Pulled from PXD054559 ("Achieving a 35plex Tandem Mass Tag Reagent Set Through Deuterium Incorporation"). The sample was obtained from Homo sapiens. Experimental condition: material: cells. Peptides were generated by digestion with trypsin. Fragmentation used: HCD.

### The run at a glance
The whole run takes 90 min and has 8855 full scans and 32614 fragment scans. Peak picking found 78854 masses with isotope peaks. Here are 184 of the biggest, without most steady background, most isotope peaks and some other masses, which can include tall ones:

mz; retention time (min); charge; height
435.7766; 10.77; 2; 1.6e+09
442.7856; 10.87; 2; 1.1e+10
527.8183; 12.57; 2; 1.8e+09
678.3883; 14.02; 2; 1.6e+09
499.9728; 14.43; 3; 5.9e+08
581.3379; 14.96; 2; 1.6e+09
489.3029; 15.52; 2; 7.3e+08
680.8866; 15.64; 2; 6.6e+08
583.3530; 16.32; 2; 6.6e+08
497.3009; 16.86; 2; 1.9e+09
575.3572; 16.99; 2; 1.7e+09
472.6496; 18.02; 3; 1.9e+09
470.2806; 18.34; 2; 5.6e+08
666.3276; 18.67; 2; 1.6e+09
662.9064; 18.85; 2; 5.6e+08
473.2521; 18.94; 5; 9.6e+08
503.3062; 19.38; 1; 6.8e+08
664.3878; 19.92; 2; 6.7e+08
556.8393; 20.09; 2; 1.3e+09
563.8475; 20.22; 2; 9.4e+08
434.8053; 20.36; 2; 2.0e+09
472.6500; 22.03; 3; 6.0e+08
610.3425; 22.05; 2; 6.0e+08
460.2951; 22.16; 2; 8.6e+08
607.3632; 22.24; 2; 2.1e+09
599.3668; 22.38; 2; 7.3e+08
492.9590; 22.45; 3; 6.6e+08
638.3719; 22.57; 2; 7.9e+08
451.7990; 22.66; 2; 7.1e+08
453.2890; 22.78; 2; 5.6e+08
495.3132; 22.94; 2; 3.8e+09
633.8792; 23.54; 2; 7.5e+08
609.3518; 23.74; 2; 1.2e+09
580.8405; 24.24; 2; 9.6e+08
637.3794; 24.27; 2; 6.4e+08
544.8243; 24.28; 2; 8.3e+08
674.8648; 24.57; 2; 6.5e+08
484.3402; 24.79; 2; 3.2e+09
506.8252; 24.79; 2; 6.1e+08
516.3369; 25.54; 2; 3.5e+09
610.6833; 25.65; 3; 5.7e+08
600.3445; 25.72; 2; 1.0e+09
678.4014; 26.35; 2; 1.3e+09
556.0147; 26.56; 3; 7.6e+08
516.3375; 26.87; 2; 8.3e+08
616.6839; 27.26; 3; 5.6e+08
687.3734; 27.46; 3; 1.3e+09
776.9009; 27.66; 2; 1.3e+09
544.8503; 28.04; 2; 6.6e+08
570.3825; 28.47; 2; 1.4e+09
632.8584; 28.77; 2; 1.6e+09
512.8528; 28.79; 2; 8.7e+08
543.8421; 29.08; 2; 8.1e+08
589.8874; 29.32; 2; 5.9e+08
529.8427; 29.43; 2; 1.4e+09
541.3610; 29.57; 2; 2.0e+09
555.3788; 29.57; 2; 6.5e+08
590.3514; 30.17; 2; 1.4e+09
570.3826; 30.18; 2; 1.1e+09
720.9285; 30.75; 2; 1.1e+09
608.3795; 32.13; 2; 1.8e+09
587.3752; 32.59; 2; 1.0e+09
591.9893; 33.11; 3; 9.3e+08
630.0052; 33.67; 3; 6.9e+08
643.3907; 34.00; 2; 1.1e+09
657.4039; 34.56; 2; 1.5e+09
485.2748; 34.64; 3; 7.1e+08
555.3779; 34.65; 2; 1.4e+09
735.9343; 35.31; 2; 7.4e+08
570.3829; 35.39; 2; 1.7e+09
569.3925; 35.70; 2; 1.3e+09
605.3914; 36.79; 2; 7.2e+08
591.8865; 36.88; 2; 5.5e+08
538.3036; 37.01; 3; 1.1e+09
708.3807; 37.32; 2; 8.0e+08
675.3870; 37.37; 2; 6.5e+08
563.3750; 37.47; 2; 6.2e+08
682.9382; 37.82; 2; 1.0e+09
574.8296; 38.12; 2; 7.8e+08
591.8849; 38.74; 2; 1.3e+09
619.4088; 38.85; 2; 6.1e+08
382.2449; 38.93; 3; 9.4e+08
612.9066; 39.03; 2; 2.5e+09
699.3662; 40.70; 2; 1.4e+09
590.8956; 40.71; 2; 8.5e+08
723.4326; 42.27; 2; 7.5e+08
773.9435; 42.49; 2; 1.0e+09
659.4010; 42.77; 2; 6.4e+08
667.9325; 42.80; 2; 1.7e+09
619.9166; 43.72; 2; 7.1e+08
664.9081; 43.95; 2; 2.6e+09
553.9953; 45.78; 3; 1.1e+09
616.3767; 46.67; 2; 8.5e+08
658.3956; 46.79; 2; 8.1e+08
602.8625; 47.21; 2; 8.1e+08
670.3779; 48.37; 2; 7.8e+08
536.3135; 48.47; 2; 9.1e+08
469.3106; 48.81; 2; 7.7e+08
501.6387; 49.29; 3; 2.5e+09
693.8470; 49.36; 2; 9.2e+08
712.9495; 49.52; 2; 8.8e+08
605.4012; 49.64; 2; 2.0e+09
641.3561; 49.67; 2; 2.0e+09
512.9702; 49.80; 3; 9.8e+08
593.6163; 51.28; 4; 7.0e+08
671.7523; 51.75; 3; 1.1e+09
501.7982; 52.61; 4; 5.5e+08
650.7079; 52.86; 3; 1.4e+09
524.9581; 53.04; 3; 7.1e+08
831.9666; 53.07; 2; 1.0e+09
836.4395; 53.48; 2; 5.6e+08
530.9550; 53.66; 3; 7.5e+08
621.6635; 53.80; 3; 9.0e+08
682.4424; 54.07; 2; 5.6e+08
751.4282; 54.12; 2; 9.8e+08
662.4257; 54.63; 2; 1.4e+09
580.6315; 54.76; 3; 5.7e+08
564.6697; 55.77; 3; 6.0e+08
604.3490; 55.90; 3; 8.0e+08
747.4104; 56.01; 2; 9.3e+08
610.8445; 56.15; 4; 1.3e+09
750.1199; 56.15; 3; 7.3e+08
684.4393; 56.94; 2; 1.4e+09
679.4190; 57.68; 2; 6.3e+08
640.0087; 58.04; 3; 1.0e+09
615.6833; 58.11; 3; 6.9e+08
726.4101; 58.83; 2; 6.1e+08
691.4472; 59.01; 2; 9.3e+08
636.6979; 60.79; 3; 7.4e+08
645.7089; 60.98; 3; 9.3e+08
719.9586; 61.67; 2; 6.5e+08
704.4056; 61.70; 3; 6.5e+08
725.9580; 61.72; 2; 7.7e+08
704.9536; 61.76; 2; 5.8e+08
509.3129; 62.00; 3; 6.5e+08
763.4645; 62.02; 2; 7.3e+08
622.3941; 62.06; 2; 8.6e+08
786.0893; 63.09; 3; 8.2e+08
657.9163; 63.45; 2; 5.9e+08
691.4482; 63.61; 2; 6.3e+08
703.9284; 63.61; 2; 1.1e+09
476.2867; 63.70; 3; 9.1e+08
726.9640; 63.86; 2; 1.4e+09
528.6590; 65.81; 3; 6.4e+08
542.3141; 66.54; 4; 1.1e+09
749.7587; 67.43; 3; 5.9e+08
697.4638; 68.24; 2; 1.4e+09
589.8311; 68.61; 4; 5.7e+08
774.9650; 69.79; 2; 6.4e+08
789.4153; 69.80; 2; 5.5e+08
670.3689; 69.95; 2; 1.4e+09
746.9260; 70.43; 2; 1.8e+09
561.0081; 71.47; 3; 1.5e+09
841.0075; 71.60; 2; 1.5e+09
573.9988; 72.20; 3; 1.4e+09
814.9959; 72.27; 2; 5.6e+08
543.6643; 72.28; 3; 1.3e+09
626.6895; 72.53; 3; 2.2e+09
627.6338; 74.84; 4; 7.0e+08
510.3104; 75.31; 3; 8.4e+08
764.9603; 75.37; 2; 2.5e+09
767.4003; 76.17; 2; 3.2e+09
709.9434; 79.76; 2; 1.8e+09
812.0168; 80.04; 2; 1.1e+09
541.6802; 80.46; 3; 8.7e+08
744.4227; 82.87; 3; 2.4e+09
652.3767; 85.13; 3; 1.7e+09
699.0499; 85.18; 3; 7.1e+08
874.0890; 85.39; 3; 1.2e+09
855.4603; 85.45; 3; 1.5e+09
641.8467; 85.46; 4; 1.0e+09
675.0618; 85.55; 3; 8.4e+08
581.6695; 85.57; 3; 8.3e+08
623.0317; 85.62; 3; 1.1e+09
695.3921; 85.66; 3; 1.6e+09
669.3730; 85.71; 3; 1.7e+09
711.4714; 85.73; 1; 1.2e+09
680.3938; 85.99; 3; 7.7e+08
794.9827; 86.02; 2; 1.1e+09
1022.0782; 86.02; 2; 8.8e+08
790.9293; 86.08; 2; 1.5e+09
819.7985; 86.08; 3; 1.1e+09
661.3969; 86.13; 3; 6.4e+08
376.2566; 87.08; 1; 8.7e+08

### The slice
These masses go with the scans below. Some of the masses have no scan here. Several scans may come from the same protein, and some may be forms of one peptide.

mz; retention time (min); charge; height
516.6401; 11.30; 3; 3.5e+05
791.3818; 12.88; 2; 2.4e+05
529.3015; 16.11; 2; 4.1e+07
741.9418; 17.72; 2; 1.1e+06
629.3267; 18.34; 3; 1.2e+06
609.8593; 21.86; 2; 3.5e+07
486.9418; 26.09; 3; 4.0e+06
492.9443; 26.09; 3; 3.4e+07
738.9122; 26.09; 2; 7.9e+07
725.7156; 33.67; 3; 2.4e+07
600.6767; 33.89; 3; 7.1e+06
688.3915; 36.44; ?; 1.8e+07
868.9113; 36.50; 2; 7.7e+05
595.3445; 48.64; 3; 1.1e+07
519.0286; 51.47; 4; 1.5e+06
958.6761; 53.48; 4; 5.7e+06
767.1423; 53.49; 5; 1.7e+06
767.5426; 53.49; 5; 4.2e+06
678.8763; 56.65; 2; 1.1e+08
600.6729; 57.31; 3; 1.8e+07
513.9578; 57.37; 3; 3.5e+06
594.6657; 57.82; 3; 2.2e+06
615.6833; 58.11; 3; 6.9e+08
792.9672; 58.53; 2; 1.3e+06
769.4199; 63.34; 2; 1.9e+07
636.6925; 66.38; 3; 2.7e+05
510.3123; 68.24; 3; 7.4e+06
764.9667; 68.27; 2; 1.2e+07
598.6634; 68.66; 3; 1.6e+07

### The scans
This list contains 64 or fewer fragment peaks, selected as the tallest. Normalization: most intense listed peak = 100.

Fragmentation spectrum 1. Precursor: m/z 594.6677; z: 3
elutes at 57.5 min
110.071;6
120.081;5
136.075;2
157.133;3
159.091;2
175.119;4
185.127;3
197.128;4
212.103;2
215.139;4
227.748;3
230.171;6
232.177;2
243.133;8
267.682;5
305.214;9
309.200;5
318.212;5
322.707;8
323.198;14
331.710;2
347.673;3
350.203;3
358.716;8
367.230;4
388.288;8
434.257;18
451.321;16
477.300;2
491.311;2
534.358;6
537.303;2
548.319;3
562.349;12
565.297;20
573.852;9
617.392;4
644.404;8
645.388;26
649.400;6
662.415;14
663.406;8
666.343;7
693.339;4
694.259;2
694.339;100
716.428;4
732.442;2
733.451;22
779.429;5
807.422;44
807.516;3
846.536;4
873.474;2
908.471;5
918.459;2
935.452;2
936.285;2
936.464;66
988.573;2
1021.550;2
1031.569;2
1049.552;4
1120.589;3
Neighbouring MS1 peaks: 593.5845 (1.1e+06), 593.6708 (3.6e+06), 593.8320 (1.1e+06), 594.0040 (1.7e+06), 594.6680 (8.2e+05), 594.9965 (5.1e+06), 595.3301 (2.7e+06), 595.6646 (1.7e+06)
Fragment assignments: 451.321 [y1 +K(+304.21)]; 534.358 [y2 +T(-18.01)]; 267.682 [y2++]; 662.415 [y3 +Q]; 331.710 [y3++]; 733.451 [y4 +A]; 367.230 [y4++]; 846.536 [y5 +L]; 434.257 [b1 +(+304.21)-E]; 565.297 [b2 +M]; 694.339 [b3 +E]; 807.422 [b4 +L]; 936.464 [b5 +E]; 1049.552 [b6 +L]; 1120.589 [b7 +A]; 644.404 [y3-H2O]; 645.388 [y3-NH3]; 322.707 [y3-H2O++]; 323.198 [y3-NH3++]; 716.428 [y4-NH3]; 358.716 [y4-NH3++]; 918.459 [b5-H2O]; 537.303 [a2]; 666.343 [a3]; 779.429 [a4]; 908.471 [a5]; 1021.550 [a6]; 157.133 [internal LA-CO]; 185.127 [internal LA]; 212.103 [internal QT(-18.01)]; 215.139 [internal EL-CO]; 243.133 [internal EL]; 305.214 [intact tag]
Sequence: (+304.21)-EMELELAQT(-18.01)K(+304.21)
Confidence: 90%

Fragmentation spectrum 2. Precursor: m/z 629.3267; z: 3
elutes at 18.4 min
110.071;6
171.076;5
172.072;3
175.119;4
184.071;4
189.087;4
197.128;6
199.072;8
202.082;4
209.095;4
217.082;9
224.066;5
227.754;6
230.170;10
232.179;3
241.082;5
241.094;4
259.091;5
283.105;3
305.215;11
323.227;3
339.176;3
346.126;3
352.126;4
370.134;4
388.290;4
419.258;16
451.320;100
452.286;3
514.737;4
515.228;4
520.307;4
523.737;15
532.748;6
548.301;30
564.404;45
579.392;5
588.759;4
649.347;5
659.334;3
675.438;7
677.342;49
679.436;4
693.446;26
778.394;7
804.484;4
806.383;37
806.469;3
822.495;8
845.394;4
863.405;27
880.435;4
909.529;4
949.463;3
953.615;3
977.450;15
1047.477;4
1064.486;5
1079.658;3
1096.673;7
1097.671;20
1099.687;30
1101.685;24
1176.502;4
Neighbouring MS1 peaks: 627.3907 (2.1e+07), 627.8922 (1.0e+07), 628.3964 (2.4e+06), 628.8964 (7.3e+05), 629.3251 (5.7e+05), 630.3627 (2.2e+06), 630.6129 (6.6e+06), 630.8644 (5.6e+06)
Fragment assignments: 451.320 [y1 +K(+304.21)]; 564.404 [y2 +I]; 693.446 [y3 +E]; 822.495 [y4 +E]; 909.529 [y5 +S]; 419.258 [b1 +(+304.21)-N]; 548.301 [b2 +E]; 677.342 [b3 +E]; 806.383 [b4 +E]; 863.405 [b5 +G]; 977.450 [b6 +N]; 1064.486 [b7 +S]; 675.438 [y3-H2O]; 804.484 [y4-H2O]; 659.334 [b3-H2O]; 845.394 [b5-H2O]; 1176.502 [b8-NH3]; 520.307 [a2]; 649.347 [a3]; 778.394 [a4]; 172.072 [internal GN]; 184.071 [internal NS-H2O]; 189.087 [internal SE-CO]; 199.072 [internal SE-H2O]; 202.082 [internal NS]; 217.082 [internal SE]; 241.082 [internal EE-H2O]; 259.091 [internal EE]; 346.126 [internal SEE]; 305.215 [intact tag]
Sequence: (+304.21)-NEEEGNSEEIK(+304.21)
Confidence: 99%

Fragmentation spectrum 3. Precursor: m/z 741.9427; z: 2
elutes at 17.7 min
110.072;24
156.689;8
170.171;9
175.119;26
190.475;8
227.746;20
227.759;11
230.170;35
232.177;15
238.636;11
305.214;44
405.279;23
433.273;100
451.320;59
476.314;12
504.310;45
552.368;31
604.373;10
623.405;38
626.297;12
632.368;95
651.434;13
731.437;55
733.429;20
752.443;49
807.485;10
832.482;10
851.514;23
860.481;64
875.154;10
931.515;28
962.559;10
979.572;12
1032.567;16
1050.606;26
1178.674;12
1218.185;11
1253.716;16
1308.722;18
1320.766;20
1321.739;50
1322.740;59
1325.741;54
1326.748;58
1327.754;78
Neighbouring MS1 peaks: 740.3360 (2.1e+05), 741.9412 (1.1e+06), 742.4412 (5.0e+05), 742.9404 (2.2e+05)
Fragment assignments: 451.320 [y1 +K(+304.21)]; 552.368 [y2 +T]; 623.405 [y3 +A]; 752.443 [y4 +E]; 851.514 [y5 +V]; 979.572 [y6 +Q]; 1050.606 [y7 +A]; 433.273 [b1 +(+304.21)-Q]; 504.310 [b2 +A]; 632.368 [b3 +Q]; 731.437 [b4 +V]; 860.481 [b5 +E]; 931.515 [b6 +A]; 1032.567 [b7 +T]; 405.279 [a1]; 476.314 [a2]; 604.373 [a3]; 832.482 [a5]; 733.429 [parent-NH3++]; 305.214 [intact tag]
Sequence: (+304.21)-QAQVEATK(+304.21)
Confidence: 99%

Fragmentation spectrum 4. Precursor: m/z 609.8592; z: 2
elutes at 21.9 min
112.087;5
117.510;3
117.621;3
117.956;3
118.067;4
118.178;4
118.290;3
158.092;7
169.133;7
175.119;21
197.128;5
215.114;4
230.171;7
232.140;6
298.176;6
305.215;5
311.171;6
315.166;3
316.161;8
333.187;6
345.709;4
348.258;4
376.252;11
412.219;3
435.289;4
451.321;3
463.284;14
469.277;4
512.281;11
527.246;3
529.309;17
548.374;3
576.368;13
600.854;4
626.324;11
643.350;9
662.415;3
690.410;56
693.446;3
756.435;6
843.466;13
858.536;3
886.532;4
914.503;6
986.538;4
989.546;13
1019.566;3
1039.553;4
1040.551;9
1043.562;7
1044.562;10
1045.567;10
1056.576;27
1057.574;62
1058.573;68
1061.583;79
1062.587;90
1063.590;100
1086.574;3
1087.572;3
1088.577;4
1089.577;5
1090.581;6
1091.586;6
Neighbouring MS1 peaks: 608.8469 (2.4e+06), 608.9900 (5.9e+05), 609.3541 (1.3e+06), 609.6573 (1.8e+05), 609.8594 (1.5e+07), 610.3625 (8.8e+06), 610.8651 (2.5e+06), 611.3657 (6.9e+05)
Fragment assignments: 175.119 [y1 +R]; 232.140 [y2 +G]; 333.187 [y3 +T]; 529.309 [y5 +PV]; 643.350 [y6 +N]; 756.435 [y7 +I]; 843.466 [y8 +S]; 376.252 [b1 +(+304.21)-A]; 463.284 [b2 +S]; 576.368 [b3 +I]; 690.410 [b4 +N]; 886.532 [b6 +PV]; 158.092 [y1-NH3]; 215.114 [y2-NH3]; 316.161 [y3-NH3]; 512.281 [y5-NH3]; 626.324 [y6-NH3]; 348.258 [a1]; 435.289 [a2]; 548.374 [a3]; 662.415 [a4]; 858.536 [a6]; 600.854 [parent-H2O++]; 298.176 [internal PVT]; 311.171 [internal NPV]; 315.166 [internal SIN]; 412.219 [internal SINP]; 112.087 [R-NH3 immonium]; 305.215 [intact tag]
Sequence: (+304.21)-ASINPVTGR
Confidence: 99%

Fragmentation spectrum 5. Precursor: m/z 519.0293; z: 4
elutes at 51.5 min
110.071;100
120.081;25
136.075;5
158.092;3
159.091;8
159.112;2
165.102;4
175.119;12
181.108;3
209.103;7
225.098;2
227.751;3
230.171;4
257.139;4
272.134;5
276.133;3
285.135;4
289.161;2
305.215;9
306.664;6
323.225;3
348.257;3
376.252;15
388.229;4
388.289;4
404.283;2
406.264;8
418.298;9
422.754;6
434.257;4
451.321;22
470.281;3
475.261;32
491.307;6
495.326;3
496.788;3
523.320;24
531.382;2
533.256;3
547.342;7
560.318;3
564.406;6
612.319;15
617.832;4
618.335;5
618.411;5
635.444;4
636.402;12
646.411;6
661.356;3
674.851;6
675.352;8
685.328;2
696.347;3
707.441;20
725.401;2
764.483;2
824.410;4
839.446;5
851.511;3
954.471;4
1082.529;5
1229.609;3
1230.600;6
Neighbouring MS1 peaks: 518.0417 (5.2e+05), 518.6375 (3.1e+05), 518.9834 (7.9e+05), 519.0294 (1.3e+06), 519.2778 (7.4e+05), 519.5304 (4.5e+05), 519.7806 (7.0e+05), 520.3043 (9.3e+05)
Fragment assignments: 175.119 [y1 +R]; 289.161 [y2 +N]; 388.229 [y3 +V]; 475.261 [y4 +S]; 612.319 [y5 +H]; 306.664 [y5++]; 725.401 [y6 +L]; 839.446 [y7 +N]; 954.471 [y8 +D]; 1082.529 [y9 +Q]; 1229.609 [y10 +F]; 376.252 [b1 +(+304.21)-A]; 523.320 [b2 +F]; 636.402 [b3 +I]; 707.441 [b4 +A]; 422.754 [b5++ +H]; 560.318 [b7++ +FQ]; 617.832 [b8++ +D]; 674.851 [b9++ +N]; 158.092 [y1-NH3]; 272.134 [y2-NH3]; 533.256 [y9-NH3++]; 348.257 [a1]; 495.326 [a2]; 181.108 [internal AH-CO]; 209.103 [internal AH]; 225.098 [internal HS]; 257.139 [internal HF-CO]; 276.133 [internal FQ]; 285.135 [internal HF]; 110.071 [H immonium]; 120.081 [F immonium]; 305.215 [intact tag]; 618.335 [b8++ M+1]; 675.352 [b9++ M+1]
Sequence: (+304.21)-AFIAHFQDNLHSVNR
Confidence: 99%

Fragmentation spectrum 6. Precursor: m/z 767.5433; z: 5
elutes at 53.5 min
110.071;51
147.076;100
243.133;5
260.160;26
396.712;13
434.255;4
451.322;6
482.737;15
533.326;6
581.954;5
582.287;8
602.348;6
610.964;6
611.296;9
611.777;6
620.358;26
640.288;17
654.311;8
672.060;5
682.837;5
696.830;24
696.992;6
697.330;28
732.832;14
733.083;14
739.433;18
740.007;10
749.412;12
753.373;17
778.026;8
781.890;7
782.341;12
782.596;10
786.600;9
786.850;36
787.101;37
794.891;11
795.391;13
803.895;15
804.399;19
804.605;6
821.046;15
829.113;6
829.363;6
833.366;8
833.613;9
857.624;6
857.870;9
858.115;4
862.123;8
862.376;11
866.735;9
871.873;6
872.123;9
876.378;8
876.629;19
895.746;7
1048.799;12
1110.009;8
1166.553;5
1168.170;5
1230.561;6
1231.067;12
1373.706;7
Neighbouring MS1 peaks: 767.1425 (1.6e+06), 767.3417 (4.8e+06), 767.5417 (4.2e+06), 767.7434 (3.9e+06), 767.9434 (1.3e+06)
Fragment assignments: 147.076 [y1 +Q]; 260.160 [y2 +L]; 396.712 [b4++]; 482.737 [b6++ +GD]; 611.777 [b8++ +EE]; 640.288 [b9++ +G]; 696.830 [b10++ +L]; 753.373 [b11++ +L]; 803.895 [b12++ +T]; 581.954 [b13+++ +H]; 610.964 [b14+++ +S]; 696.992 [b16+++ +EE]; 740.007 [b17+++ +E]; 1230.561 [b19++ +LE]; 243.133 [y2-NH3]; 794.891 [b12-H2O++]; 795.391 [b12-NH3++]; 110.071 [H immonium]; 582.287 [b13+++ M+1]; 611.296 [b14+++ M+1]; 697.330 [b16+++ M+1]; 804.399 [b12++ M+1]; 1231.067 [b19++ M+1]
Sequence: (+304.21)-TRDDGDEEGLLTHSEEELEHSQDTDADDGALQ picked at isotope +2
Confidence: 85%
Lower-ranked matches: other - 15%

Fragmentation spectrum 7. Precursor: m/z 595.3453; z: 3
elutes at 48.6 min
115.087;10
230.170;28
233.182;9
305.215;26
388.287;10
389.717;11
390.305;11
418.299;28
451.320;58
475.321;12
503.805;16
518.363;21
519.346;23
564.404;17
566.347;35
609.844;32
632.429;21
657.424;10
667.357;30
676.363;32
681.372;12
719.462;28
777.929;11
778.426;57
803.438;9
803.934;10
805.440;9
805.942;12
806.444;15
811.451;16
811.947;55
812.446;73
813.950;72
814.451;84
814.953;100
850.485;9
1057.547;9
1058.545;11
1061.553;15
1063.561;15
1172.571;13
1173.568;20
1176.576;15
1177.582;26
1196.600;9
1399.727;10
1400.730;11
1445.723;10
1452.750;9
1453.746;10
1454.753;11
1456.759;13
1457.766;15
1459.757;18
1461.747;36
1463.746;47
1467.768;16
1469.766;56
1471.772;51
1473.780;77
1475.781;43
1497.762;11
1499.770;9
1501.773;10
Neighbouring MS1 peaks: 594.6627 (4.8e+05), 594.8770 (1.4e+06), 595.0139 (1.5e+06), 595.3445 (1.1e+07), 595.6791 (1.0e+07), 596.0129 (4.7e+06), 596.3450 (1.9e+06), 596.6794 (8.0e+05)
Fragment assignments: 451.320 [y1 +K(+304.21)]; 566.347 [y2 +D]; 681.372 [y3 +D]; 778.426 [y4 +P]; 389.717 [y4++]; 418.299 [b1 +(+304.21)-L]; 519.346 [b2 +T]; 632.429 [b3 +L]; 719.462 [b4 +S]; 503.805 [b6++ +MR]; 609.844 [b8++ +PD]; 667.357 [b9++ +D]; 390.305 [a1]; 305.215 [intact tag]
Sequence: (+304.21)-LTLSMRPDDK(+304.21)
Confidence: 99%

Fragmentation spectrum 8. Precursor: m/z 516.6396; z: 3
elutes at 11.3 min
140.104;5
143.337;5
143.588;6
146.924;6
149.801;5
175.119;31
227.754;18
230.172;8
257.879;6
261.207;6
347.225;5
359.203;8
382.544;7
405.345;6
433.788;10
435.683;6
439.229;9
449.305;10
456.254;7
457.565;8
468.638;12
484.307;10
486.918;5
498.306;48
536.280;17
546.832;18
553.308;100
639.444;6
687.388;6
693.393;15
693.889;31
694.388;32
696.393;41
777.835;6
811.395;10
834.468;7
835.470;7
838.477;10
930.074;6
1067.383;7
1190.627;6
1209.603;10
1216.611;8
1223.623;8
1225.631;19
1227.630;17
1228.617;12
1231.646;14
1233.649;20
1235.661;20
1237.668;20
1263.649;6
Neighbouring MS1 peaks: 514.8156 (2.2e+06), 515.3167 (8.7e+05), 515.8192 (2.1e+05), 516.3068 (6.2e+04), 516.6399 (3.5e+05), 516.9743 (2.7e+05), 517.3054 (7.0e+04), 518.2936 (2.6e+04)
Fragment assignments: 175.119 [y1 +R]; 359.203 [y3 +PS]; 456.254 [y4 +P]; 553.308 [y5 +P]; 811.395 [y7 +EE]; 433.788 [b2++ +(+304.21)-K(+304.21)E]; 498.306 [b3++ +E]; 546.832 [b4++ +P]; 687.388 [b7++ +PPS]; 439.229 [y4-NH3]; 536.280 [y5-NH3]
Sequence: (+304.21)-K(+304.21)EEPPPSR
Confidence: 99%

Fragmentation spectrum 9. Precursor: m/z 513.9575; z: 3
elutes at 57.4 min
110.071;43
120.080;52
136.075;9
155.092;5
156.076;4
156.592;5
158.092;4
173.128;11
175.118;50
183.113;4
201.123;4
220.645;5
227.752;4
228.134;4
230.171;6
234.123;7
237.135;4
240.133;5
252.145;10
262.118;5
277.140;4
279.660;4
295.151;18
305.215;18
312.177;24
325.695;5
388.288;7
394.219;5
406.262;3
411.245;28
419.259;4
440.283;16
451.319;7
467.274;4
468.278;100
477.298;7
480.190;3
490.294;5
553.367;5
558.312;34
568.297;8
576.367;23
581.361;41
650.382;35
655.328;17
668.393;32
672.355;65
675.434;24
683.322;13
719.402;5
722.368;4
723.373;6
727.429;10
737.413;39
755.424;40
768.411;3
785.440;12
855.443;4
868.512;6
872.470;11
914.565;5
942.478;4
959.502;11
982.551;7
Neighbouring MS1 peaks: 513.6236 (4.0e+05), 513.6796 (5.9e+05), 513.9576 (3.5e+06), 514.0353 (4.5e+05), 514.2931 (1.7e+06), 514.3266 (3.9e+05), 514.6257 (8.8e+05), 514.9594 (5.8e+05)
Fragment assignments: 175.118 [y1 +R]; 312.177 [y2 +H]; 156.592 [y2++]; 411.245 [y3 +V]; 558.312 [y4 +F]; 279.660 [y4++]; 672.355 [y5 +N]; 785.440 [y6 +L]; 872.470 [y7 +S]; 959.502 [y8 +S]; 468.278 [b1 +(+304.21)-Y]; 581.361 [b2 +L]; 668.393 [b3 +S]; 755.424 [b4 +S]; 868.512 [b5 +L]; 982.551 [b6 +N]; 158.092 [y1-NH3]; 295.151 [y2-NH3]; 394.219 [y3-NH3]; 655.328 [y5-NH3]; 768.411 [y6-NH3]; 855.443 [y7-NH3]; 942.478 [y8-NH3]; 650.382 [b3-H2O]; 737.413 [b4-H2O]; 440.283 [a1]; 553.367 [a2]; 727.429 [a4]; 173.128 [internal LS-CO]; 183.113 [internal LS-H2O]; 201.123 [internal LS]; 228.134 [internal LN]; 234.123 [internal NF-CO]; 237.135 [internal VH]; 262.118 [internal NF]; 110.071 [H immonium]; 120.080 [F immonium]; 136.075 [Y immonium]; 305.215 [intact tag]
Sequence: (+304.21)-YLSSLNFVHR
Confidence: 99%

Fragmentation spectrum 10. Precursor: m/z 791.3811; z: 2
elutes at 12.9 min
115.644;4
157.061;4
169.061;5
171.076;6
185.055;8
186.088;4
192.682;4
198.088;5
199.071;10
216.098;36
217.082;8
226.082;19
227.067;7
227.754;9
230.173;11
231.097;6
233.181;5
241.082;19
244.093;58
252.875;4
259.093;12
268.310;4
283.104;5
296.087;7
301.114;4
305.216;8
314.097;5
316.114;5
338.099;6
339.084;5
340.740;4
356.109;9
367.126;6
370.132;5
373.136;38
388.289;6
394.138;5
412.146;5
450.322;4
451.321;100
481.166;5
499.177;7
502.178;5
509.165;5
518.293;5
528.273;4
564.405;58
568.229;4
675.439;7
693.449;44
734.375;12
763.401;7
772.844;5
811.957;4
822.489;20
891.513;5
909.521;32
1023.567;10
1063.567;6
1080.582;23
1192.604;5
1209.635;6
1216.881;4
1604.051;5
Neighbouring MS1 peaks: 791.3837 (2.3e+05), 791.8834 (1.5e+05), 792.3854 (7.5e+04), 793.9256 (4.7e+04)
Relative to scan 2, this peptide measures about 304.21 Da lighter. Recurring here: scan 2's y1, y2, y3, y4 and y5. Shifted by that mass: scan 2's b2 to 244.093, b3 to 373.136, b4 to 502.178.
Fragment assignments: 451.321 [y1 +K(+304.21)]; 564.405 [y2 +I]; 693.449 [y3 +E]; 822.489 [y4 +E]; 909.521 [y5 +S]; 1023.567 [y6 +N]; 1080.582 [y7 +G]; 1209.635 [y8 +E]; 244.093 [b2 +NE]; 373.136 [b3 +E]; 502.178 [b4 +E]; 675.439 [y3-H2O]; 891.513 [y5-H2O]; 1063.567 [y7-NH3]; 1192.604 [y8-NH3]; 226.082 [b2-H2O]; 227.067 [b2-NH3]; 356.109 [b3-NH3]; 216.098 [a2]; 199.071 [internal SE-H2O]; 217.082 [internal SE]; 231.097 [internal EE-CO]; 241.082 [internal EE-H2O]; 259.093 [internal EE]; 283.104 [internal EGN-H2O]; 301.114 [internal EGN]; 316.114 [internal EEG]; 305.216 [intact tag]
Sequence: NEEEGNSEEIK(+304.21)
Confidence: 99%

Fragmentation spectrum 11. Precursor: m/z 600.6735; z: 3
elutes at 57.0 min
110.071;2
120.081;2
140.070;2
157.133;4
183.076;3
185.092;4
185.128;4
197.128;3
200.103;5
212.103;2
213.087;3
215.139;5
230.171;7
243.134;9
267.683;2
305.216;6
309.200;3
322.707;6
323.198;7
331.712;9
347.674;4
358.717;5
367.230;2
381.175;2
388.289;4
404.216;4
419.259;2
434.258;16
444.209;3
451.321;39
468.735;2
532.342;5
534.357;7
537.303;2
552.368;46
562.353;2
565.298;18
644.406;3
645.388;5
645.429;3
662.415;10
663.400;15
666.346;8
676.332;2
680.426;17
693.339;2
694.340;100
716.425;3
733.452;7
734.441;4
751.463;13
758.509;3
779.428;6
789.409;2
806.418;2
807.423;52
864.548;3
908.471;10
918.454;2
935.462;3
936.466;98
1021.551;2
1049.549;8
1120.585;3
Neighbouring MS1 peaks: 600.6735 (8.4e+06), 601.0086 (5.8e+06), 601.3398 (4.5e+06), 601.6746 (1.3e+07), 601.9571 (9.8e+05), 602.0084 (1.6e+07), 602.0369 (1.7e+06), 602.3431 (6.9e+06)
Against scan 1, this peptide measures about 18.02 Da heavier. Shared peaks include scan 1's b1, b2, b3, b4, b5, b6, b7 and y1. Shifted by that mass: scan 1's y2 to 552.368, y3 to 680.426, y4 to 751.463, y5 to 864.548.
Fragment assignments: 451.321 [y1 +K(+304.21)]; 552.368 [y2 +T]; 680.426 [y3 +Q]; 751.463 [y4 +A]; 864.548 [y5 +L]; 434.258 [b1 +(+304.21)-E]; 565.298 [b2 +M]; 694.340 [b3 +E]; 807.423 [b4 +L]; 936.466 [b5 +E]; 1049.549 [b6 +L]; 1120.585 [b7 +A]; 534.357 [y2-H2O]; 267.683 [y2-H2O++]; 662.415 [y3-H2O]; 663.400 [y3-NH3]; 331.712 [y3-H2O++]; 733.452 [y4-H2O]; 734.441 [y4-NH3]; 367.230 [y4-H2O++]; 676.332 [b3-H2O]; 789.409 [b4-H2O]; 918.454 [b5-H2O]; 537.303 [a2]; 666.346 [a3]; 779.428 [a4]; 908.471 [a5]; 1021.551 [a6]; 157.133 [internal LA-CO]; 185.128 [internal LA]; 200.103 [internal AQ]; 215.139 [internal EL-CO]; 243.134 [internal EL]; 305.216 [intact tag]
Sequence: (+304.21)-EMELELAQTK(+304.21)
Confidence: 99%

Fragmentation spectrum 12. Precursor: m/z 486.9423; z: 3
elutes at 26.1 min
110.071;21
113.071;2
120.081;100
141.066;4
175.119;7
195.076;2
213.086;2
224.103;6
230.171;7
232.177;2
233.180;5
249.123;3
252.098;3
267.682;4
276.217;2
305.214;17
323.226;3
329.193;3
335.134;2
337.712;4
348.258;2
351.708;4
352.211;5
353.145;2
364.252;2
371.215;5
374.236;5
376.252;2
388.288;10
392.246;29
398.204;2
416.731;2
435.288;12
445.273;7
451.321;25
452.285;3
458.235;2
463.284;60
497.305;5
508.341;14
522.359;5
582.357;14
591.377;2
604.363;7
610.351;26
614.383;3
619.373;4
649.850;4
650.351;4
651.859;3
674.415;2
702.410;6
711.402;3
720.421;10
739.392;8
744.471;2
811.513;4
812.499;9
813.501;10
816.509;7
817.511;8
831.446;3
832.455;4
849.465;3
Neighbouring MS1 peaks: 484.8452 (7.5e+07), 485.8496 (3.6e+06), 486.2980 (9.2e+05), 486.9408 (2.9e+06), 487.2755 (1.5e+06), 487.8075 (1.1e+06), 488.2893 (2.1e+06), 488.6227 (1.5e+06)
Fragment assignments: 451.321 [y1 +K(+304.21)]; 508.341 [y2 +G]; 591.377 [y3 +T(-18.01)]; 720.421 [y4 +E]; 849.465 [y5 +E]; 392.246 [b1 +(+304.21)-S]; 463.284 [b2 +A]; 610.351 [b3 +F]; 739.392 [b4 +E]; 702.410 [y4-H2O]; 351.708 [y4-H2O++]; 831.446 [y5-H2O]; 445.273 [b2-H2O]; 364.252 [a1]; 435.288 [a2]; 582.357 [a3]; 711.402 [a4]; 113.071 [internal T(-18.01)G-CO]; 141.066 [internal T(-18.01)G]; 195.076 [internal ET(-18.01)-H2O]; 213.086 [internal ET(-18.01)]; 120.081 [F immonium]; 305.214 [intact tag]
Sequence: (+304.21)-SAFEET(-18.01)GK(+304.21)
Confidence: 75%
Lower-ranked matches: (+304.21)-SAFEE(-18.01)TGK(+304.21) - 15%
Same sequence; the site is what is uncertain.

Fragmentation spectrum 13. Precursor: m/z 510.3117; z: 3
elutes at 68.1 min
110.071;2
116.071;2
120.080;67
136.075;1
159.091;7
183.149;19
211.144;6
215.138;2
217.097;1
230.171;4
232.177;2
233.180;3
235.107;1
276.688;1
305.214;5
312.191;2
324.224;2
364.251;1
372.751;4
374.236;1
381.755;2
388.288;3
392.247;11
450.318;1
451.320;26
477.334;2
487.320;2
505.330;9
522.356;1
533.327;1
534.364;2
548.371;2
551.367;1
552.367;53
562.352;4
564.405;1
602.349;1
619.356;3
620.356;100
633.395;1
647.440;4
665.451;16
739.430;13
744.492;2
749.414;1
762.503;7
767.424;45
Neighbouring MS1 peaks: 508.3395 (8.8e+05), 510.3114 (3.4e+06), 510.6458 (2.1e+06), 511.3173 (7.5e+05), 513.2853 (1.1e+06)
Fragment assignments: 451.320 [y1 +K(+304.21)]; 552.367 [y2 +T]; 276.688 [y2++]; 665.451 [y3 +L]; 762.503 [y4 +P]; 381.755 [y4++]; 392.247 [b1 +(+304.21)-S]; 505.330 [b2 +I]; 620.356 [b3 +D]; 767.424 [b4 +F]; 647.440 [y3-H2O]; 324.224 [y3-H2O++]; 744.492 [y4-H2O]; 372.751 [y4-H2O++]; 487.320 [b2-H2O]; 602.349 [b3-H2O]; 749.414 [b4-H2O]; 364.251 [a1]; 477.334 [a2]; 739.430 [a4]; 183.149 [internal PL-CO]; 211.144 [internal PL]; 215.138 [internal LT]; 312.191 [internal PLT]; 120.080 [F immonium]; 305.214 [intact tag]
Sequence: (+304.21)-SIDFPLTK(+304.21)
Confidence: 99%

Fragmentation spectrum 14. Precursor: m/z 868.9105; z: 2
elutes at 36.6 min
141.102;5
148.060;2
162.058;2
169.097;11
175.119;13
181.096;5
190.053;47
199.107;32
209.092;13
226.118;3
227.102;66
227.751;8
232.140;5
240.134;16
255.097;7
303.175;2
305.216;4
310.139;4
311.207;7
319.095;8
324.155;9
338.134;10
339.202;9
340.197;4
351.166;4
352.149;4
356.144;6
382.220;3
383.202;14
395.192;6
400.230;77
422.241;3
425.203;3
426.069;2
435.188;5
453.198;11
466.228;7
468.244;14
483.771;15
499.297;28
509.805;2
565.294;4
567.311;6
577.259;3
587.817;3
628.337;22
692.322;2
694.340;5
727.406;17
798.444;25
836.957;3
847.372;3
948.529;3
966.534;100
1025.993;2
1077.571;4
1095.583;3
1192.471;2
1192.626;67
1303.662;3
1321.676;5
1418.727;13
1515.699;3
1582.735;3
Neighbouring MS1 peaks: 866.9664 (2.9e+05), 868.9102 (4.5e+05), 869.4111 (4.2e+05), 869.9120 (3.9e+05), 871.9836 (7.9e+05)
Fragment assignments: 175.119 [y1 +R]; 232.140 [y2 +G]; 303.175 [y3 +A]; 400.230 [y4 +P]; 499.297 [y5 +V]; 628.337 [y6 +E]; 727.406 [y7 +V]; 798.444 [y8 +A]; 966.534 [y10 +PA]; 483.771 [y10++]; 1095.583 [y11 +E]; 1192.626 [y12 +P]; 1321.676 [y13 +E]; 1418.727 [y14 +P]; 190.053 [b1 +(+42.01)-M(+15.99)]; 319.095 [b2 +E]; 382.220 [y4-H2O]; 383.202 [y4-NH3]; 948.529 [y10-H2O]; 1077.571 [y11-H2O]; 587.817 [y12-H2O++]; 1303.662 [y13-H2O]; 255.097 [b2-CH4SO]; 352.149 [b3-CH4SO]; 162.058 [a1]; 141.102 [internal PA-CO]; 169.097 [internal PA]; 199.107 [internal EP-CO]; 209.092 [internal EP-H2O]; 226.118 [internal PAG]; 227.102 [internal EP]; 240.134 [internal PAA]; 324.155 [internal PEP]; 338.134 [internal EPE-H2O]; 339.202 [internal PAAV]; 356.144 [internal EPE]; 395.192 [internal PEPA]; 453.198 [internal EPEP]; 466.228 [internal PEPAA]; 468.244 [internal PAAVE]; 565.294 [internal PEPAAV]; 567.311 [internal PAAVEV]
Sequence: (+42.01)-M(+15.99)EPEPEPAAVEVPAGR
Confidence: 99%

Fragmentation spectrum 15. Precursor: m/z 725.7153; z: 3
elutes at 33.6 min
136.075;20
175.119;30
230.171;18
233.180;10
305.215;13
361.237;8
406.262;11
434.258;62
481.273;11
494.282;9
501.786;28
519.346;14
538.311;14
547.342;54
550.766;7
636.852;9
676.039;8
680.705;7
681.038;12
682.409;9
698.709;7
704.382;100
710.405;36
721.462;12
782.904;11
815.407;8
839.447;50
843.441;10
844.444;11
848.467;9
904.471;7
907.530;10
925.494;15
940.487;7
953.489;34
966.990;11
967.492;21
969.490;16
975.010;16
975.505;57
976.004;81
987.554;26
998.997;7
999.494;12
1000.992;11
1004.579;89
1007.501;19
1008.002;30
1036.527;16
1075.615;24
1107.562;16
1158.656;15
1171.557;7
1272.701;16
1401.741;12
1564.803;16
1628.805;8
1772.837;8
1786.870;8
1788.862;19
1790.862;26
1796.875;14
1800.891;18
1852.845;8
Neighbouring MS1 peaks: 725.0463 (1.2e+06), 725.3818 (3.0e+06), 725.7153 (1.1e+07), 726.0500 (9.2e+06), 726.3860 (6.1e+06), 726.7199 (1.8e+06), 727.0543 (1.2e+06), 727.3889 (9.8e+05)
Fragment assignments: 175.119 [y1 +R]; 721.462 [y3 +NK(+304.21)]; 361.237 [y3++]; 907.530 [y5 +GE]; 1004.579 [y6 +P]; 1075.615 [y7 +A]; 538.311 [y7++]; 1628.805 [y11]; 434.258 [b1 +(+304.21)-E]; 547.342 [b2 +I]; 710.405 [b3 +Y]; 839.447 [b4 +E]; 953.489 [b5 +N]; 1171.557 [b7 +M(+15.99)A]; 987.554 [y6-NH3]; 494.282 [y6-NH3++]; 1158.656 [y8-CH4SO]; 1272.701 [y9-CH4SO]; 1401.741 [y10-CH4SO]; 1564.803 [y11-CH4SO]; 1036.527 [b6-CH4SO]; 1107.562 [b7-CH4SO]; 406.262 [a1]; 519.346 [a2]; 682.409 [a3]; 925.494 [a5]; 704.382 [parent-CH4SO+++]; 136.075 [Y immonium]; 305.215 [intact tag]
Sequence: (+304.21)-EIYENM(+15.99)APGENK(+304.21)R
Confidence: 99%

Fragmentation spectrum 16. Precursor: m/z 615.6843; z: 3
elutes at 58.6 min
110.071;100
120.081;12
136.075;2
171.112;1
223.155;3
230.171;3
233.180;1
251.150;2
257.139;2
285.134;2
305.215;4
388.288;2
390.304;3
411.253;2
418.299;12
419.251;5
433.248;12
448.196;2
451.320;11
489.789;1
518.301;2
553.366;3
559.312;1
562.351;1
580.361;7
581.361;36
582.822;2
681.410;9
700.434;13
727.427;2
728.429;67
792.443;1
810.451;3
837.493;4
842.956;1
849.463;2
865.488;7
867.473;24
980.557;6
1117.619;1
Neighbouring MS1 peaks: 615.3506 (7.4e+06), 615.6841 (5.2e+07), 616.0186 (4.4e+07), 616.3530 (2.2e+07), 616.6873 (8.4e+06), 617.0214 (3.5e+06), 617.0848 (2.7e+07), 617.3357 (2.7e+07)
Fragment assignments: 451.320 [y1 +K(+304.21)]; 580.361 [y2 +E]; 681.410 [y3 +T]; 810.451 [y4 +E]; 867.473 [y5 +G]; 980.557 [y6 +I]; 1117.619 [y7 +H]; 559.312 [y7++]; 418.299 [b1 +(+304.21)-L]; 581.361 [b2 +Y]; 728.429 [b3 +F]; 865.488 [b4 +H]; 433.248 [b4++]; 489.789 [b5++ +I]; 518.301 [b6++ +G]; 582.822 [b7++ +E]; 562.351 [y2-H2O]; 792.443 [y4-H2O]; 849.463 [y5-H2O]; 390.304 [a1]; 553.366 [a2]; 700.434 [a3]; 837.493 [a4]; 171.112 [internal IG]; 223.155 [internal HI-CO]; 251.150 [internal HI]; 257.139 [internal FH-CO]; 285.134 [internal FH]; 448.196 [internal YFH]; 110.071 [H immonium]; 120.081 [F immonium]; 136.075 [Y immonium]; 305.215 [intact tag]
Sequence: (+304.21)-LYFHIGETEK(+304.21)
Confidence: 99%

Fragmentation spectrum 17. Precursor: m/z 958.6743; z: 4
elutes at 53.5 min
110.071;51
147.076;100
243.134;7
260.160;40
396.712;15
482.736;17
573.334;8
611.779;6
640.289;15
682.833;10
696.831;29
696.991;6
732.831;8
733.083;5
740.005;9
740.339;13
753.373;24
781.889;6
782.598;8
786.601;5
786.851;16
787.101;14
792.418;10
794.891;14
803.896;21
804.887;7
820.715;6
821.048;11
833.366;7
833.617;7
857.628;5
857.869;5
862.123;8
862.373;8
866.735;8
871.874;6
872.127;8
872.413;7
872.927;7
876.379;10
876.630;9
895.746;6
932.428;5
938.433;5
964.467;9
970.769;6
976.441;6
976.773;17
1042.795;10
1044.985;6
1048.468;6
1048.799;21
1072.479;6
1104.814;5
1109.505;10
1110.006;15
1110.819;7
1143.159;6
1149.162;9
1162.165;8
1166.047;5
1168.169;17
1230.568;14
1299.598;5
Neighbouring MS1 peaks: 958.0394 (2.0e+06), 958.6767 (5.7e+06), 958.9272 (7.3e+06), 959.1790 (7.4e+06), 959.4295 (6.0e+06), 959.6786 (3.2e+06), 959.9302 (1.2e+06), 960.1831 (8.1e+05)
Fragment assignments: 147.076 [y1 +Q]; 260.160 [y2 +L]; 792.418 [b4]; 396.712 [b4++]; 964.467 [b6 +GD]; 482.736 [b6++]; 611.779 [b8++ +EE]; 640.289 [b9++ +G]; 696.831 [b10++ +L]; 753.373 [b11++ +L]; 803.896 [b12++ +T]; 1044.985 [b16++]; 696.991 [b16+++]; 1109.505 [b17++ +E]; 740.005 [b17+++]; 1166.047 [b18++ +L]; 1230.568 [b19++ +E]; 820.715 [b19+++]; 976.441 [b23+++]; 1048.468 [b25+++ +TD]; 243.134 [y2-NH3]; 794.891 [b12-H2O++]; 110.071 [H immonium]; 740.339 [b17+++ M+1]; 821.048 [b19+++ M+1]; 976.773 [b23+++ M+1]; 1048.799 [b25+++ M+1]; 1110.006 [b17++ M+1]
Sequence: (+304.21)-TRDDGDEEGLLTHSEEELEHSQDTDADDGALQ
Confidence: 99%

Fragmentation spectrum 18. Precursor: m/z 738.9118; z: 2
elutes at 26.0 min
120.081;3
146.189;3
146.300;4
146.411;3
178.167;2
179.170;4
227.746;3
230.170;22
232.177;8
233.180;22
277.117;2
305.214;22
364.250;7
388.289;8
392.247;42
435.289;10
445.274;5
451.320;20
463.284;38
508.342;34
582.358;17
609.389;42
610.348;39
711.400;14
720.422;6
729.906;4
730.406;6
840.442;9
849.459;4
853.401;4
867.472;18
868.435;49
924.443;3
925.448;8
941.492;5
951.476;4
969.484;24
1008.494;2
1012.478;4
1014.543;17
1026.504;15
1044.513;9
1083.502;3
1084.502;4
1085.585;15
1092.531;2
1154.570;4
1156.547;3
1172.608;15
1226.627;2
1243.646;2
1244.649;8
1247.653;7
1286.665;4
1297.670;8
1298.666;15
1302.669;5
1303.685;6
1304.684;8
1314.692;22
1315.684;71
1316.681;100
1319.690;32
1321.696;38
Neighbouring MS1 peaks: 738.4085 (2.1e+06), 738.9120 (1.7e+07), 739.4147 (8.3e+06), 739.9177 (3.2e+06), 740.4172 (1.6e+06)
Fragment assignments: 451.320 [y1 +K(+304.21)]; 508.342 [y2 +G]; 609.389 [y3 +T]; 867.472 [y5 +EE]; 1014.543 [y6 +F]; 1085.585 [y7 +A]; 392.247 [b1 +(+304.21)-S]; 463.284 [b2 +A]; 610.348 [b3 +F]; 868.435 [b5 +EE]; 969.484 [b6 +T]; 1026.504 [b7 +G]; 720.422 [y4-H2O]; 849.459 [y5-H2O]; 445.274 [b2-H2O]; 951.476 [b6-H2O]; 1008.494 [b7-H2O]; 364.250 [a1]; 435.289 [a2]; 582.358 [a3]; 840.442 [a5]; 941.492 [a6]; 729.906 [parent-H2O++]; 730.406 [parent-NH3++]; 277.117 [internal FE]; 120.081 [F immonium]; 305.214 [intact tag]
Sequence: (+304.21)-SAFEETGK(+304.21)
Confidence: 99%

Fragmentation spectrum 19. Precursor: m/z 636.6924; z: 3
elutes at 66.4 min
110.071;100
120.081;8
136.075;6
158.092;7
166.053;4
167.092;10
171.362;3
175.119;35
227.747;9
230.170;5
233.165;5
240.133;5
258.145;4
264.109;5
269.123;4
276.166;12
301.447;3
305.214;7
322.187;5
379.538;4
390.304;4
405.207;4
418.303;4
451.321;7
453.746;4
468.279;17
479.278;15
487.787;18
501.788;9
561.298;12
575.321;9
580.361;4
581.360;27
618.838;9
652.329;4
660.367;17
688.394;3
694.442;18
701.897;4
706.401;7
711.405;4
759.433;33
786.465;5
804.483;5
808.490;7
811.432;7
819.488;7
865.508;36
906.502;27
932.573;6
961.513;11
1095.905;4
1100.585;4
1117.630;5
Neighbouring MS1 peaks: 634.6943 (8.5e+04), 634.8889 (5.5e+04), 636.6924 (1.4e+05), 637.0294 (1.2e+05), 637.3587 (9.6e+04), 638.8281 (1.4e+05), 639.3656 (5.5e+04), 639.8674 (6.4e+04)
Fragment assignments: 175.119 [y1 +R]; 561.298 [y5]; 660.367 [y6 +V]; 759.433 [y7 +V]; 906.502 [y8 +F]; 1100.585 [y10 +GH]; 468.279 [b1 +(+304.21)-Y]; 581.360 [b2 +L]; 694.442 [b3 +L]; 808.490 [b4 +N]; 865.508 [b5 +G]; 501.788 [b6++ +H]; 575.321 [b7++ +F]; 158.092 [y1-NH3]; 240.133 [internal VSA-H2O]; 258.145 [internal VSA]; 110.071 [H immonium]; 120.081 [F immonium]; 136.075 [Y immonium]; 305.214 [intact tag]
Sequence: (+304.21)-YLLNGHFVVSAVER
Confidence: 99%

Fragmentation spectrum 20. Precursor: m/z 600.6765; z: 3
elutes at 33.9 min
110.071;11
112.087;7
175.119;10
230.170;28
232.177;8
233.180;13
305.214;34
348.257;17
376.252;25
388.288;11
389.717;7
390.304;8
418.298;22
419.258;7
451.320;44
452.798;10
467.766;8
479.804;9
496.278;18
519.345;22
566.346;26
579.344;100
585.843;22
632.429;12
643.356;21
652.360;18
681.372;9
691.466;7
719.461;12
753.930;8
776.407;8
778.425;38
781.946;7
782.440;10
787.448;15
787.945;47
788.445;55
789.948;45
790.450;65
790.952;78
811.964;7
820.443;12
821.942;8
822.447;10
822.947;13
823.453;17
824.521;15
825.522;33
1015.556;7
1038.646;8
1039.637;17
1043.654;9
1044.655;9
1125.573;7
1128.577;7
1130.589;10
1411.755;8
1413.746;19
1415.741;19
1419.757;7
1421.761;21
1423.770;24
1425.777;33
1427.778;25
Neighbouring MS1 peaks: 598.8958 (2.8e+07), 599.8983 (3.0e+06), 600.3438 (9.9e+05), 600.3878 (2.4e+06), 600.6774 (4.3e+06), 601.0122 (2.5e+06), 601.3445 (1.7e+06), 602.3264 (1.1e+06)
Against scan 7, the neutral mass is about 15.99 Da heavier. The peaks in common include that scan's b2, b3, b4, y1, y2, y3, y4 and y4++.
Fragment assignments: 451.320 [y1 +K(+304.21)]; 566.346 [y2 +D]; 681.372 [y3 +D]; 778.425 [y4 +P]; 389.717 [y4++]; 467.766 [y5++ +R]; 418.298 [b1 +(+304.21)-L]; 519.345 [b2 +T]; 632.429 [b3 +L]; 719.461 [b4 +S]; 390.304 [a1]; 691.466 [a4]; 579.344 [parent-CH4SO+++]; 112.087 [R-NH3 immonium]; 305.214 [intact tag]
Sequence: (+304.21)-LTLSM(+15.99)RPDDK(+304.21)
Confidence: 99%

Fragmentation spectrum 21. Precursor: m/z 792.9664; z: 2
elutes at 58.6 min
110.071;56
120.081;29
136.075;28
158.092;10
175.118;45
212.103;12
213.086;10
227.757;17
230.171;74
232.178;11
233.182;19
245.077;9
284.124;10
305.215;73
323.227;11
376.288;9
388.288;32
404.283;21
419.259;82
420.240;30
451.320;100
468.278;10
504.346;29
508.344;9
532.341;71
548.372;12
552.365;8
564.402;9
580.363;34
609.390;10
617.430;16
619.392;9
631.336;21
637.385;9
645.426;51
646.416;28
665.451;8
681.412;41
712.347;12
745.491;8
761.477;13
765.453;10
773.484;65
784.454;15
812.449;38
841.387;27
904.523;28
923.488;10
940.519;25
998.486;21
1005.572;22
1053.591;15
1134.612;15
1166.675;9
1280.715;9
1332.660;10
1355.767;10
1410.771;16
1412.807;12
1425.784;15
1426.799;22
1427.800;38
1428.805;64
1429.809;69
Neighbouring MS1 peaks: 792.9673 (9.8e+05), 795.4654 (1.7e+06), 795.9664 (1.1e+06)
Fragment assignments: 451.320 [y1 +K(+304.21)]; 580.363 [y2 +E]; 681.412 [y3 +T]; 812.449 [y4 +M]; 940.519 [y5 +Q]; 1053.591 [y6 +L]; 1166.675 [y7 +L]; 419.259 [b1 +(+304.21)-N]; 532.341 [b2 +L]; 645.426 [b3 +L]; 773.484 [b4 +Q]; 904.523 [b5 +M]; 1005.572 [b6 +T]; 1134.612 [b7 +E]; 923.488 [y5-NH3]; 504.346 [a2]; 617.430 [a3]; 745.491 [a4]; 784.454 [parent-NH3++]; 305.215 [intact tag]
Sequence: (+304.21)-NLLQMTEK(+304.21)
Confidence: 99%

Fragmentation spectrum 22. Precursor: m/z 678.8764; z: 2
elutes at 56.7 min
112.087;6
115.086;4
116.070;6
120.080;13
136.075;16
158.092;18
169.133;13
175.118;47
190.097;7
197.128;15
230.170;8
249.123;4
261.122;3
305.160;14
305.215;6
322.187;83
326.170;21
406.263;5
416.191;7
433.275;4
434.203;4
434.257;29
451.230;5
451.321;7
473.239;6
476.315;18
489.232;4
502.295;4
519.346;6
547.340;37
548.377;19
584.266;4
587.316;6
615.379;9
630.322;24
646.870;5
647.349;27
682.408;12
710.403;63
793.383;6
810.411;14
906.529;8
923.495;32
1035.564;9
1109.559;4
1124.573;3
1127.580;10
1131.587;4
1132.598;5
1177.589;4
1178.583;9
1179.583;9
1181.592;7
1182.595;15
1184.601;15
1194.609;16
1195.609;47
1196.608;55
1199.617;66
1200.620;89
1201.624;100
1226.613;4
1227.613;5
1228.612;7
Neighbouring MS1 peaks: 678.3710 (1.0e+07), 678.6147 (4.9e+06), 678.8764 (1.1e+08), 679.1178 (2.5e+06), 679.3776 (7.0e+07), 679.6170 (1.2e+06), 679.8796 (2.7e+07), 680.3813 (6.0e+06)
Fragment assignments: 175.118 [y1 +R]; 322.187 [y2 +F]; 451.230 [y3 +E]; 647.349 [y5 +PV]; 810.411 [y6 +Y]; 923.495 [y7 +L]; 434.257 [b1 +(+304.21)-E]; 547.340 [b2 +L]; 710.403 [b3 +Y]; 906.529 [b5 +PV]; 1035.564 [b6 +E]; 158.092 [y1-NH3]; 305.160 [y2-NH3]; 434.203 [y3-NH3]; 630.322 [y5-NH3]; 793.383 [y6-NH3]; 406.263 [a1]; 519.346 [a2]; 682.408 [a3]; 169.133 [internal PV-CO]; 197.128 [internal PV]; 261.122 [internal YP]; 326.170 [internal PVE]; 473.239 [internal PVEF]; 489.232 [internal YPVE]; 112.087 [R-NH3 immonium]; 120.080 [F immonium]; 136.075 [Y immonium]; 305.215 [intact tag]
Sequence: (+304.21)-ELYPVEFR
Confidence: 99%

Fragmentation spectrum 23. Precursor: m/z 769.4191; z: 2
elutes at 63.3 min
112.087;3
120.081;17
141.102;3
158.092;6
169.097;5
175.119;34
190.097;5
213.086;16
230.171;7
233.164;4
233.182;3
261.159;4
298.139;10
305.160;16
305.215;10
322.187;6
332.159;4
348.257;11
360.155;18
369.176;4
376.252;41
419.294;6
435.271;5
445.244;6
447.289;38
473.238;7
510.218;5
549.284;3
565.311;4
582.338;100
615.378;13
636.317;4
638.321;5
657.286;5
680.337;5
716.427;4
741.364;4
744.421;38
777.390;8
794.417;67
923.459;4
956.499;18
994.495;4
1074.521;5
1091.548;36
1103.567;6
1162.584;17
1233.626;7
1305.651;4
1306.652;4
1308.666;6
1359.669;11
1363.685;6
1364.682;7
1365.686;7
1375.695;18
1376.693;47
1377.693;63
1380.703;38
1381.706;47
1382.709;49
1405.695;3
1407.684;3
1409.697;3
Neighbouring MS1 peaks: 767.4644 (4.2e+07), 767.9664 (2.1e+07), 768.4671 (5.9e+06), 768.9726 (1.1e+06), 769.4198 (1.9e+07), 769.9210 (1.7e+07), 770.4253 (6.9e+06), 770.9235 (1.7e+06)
Fragment assignments: 175.119 [y1 +R]; 322.187 [y2 +F]; 435.271 [y3 +I]; 582.338 [y4 +F]; 794.417 [y6 +PD]; 923.459 [y7 +E]; 994.495 [y8 +A]; 1091.548 [y9 +P]; 1162.584 [y10 +A]; 376.252 [b1 +(+304.21)-A]; 447.289 [b2 +A]; 615.378 [b4 +PA]; 744.421 [b5 +E]; 956.499 [b7 +PD]; 1103.567 [b8 +F]; 158.092 [y1-NH3]; 305.160 [y2-NH3]; 565.311 [y4-NH3]; 680.337 [y5-NH3]; 777.390 [y6-NH3]; 1074.521 [y9-NH3]; 348.257 [a1]; 419.294 [a2]; 716.427 [a5]; 141.102 [internal AP-CO]; 169.097 [internal AP]; 213.086 [internal PD]; 233.164 [internal FI-CO]; 261.159 [internal FI]; 298.139 [internal PAE]; 360.155 [internal PDF]; 369.176 [internal APAE]; 473.238 [internal PDFI]; 510.218 [internal PAEPD]; 657.286 [internal PAEPDF]; 112.087 [R-NH3 immonium]; 120.081 [F immonium]; 305.215 [intact tag]
Sequence: (+304.21)-AAPAEPDFIFR
Confidence: 99%

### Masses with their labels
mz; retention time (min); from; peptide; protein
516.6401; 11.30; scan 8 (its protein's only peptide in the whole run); (+304.21)-K(+304.21)EEPPPSR; ARAP1 (rests on one peptide)
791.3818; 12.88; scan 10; NEEEGNSEEIK(+304.21); ZMPSTE24
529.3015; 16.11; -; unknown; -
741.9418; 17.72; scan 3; (+304.21)-QAQVEATK(+304.21); PITRM1
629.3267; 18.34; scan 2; (+304.21)-NEEEGNSEEIK(+304.21); ZMPSTE24
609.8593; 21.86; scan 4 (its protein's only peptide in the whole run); (+304.21)-ASINPVTGR; RIC8A (rests on one peptide)
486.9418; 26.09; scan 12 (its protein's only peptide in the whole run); (+304.21)-SAFEET(-18.01)GK(+304.21) (site uncertain); CNPY3 (rests on one peptide)
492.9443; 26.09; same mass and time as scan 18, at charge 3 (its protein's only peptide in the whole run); (+304.21)-SAFEETGK(+304.21); CNPY3 (rests on one peptide)
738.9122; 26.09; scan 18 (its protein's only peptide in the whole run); (+304.21)-SAFEETGK(+304.21); CNPY3 (rests on one peptide)
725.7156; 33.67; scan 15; (+304.21)-EIYENM(+15.99)APGENK(+304.21)R; PSMD2
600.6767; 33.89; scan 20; (+304.21)-LTLSM(+15.99)RPDDK(+304.21); PITRM1
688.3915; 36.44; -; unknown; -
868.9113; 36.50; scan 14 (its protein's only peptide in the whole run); (+42.01)-M(+15.99)EPEPEPAAVEVPAGR; TSEN54 (rests on one peptide)
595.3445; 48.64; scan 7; (+304.21)-LTLSMRPDDK(+304.21); PITRM1
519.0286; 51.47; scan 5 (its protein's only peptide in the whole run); (+304.21)-AFIAHFQDNLHSVNR; MED27 (rests on one peptide)
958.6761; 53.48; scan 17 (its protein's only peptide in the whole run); (+304.21)-TRDDGDEEGLLTHSEEELEHSQDTDADDGALQ; RALY (rests on one peptide)
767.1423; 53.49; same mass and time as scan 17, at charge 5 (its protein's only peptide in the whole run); (+304.21)-TRDDGDEEGLLTHSEEELEHSQDTDADDGALQ; RALY (rests on one peptide)
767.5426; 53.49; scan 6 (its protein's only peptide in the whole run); (+304.21)-TRDDGDEEGLLTHSEEELEHSQDTDADDGALQ picked at isotope +2; RALY (rests on one peptide)
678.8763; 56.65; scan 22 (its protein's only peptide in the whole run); (+304.21)-ELYPVEFR; TMEM97 (rests on one peptide)
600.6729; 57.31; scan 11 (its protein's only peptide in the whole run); (+304.21)-EMELELAQTK(+304.21); RABGAP1 (or a close relative) (rests on one peptide)
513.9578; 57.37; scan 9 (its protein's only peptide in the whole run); (+304.21)-YLSSLNFVHR; DDR2 (rests on one peptide)
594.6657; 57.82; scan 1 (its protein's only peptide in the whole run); (+304.21)-EMELELAQT(-18.01)K(+304.21); RABGAP1 (or a close relative) (rests on one peptide)
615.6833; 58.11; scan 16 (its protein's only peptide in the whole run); (+304.21)-LYFHIGETEK(+304.21); TMED4 (or a close relative) (rests on one peptide)
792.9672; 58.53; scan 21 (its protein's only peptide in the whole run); (+304.21)-NLLQMTEK(+304.21); NF1 (rests on one peptide)
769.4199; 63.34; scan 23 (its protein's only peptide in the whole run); (+304.21)-AAPAEPDFIFR; RNF169 (rests on one peptide)
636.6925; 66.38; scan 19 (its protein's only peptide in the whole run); (+304.21)-YLLNGHFVVSAVER; ADAMTS15 (rests on one peptide)
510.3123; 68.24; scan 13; (+304.21)-SIDFPLTK(+304.21); ZMPSTE24
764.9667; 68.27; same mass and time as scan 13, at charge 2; (+304.21)-SIDFPLTK(+304.21); ZMPSTE24
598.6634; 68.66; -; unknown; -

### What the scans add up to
- Scans 2, 10 and 13: 2 peptides of CAAX prenyl protease 1 homolog (ZMPSTE24, O75844). These scans cover residues 244-251 and 304-314 of its 475 residues.
- Scans 3, 7 and 20: 2 peptides of Presequence protease, mitochondrial (PITRM1, Q5JRX3). These scans cover residues 500-509 and 514-521 of its 1037 residues.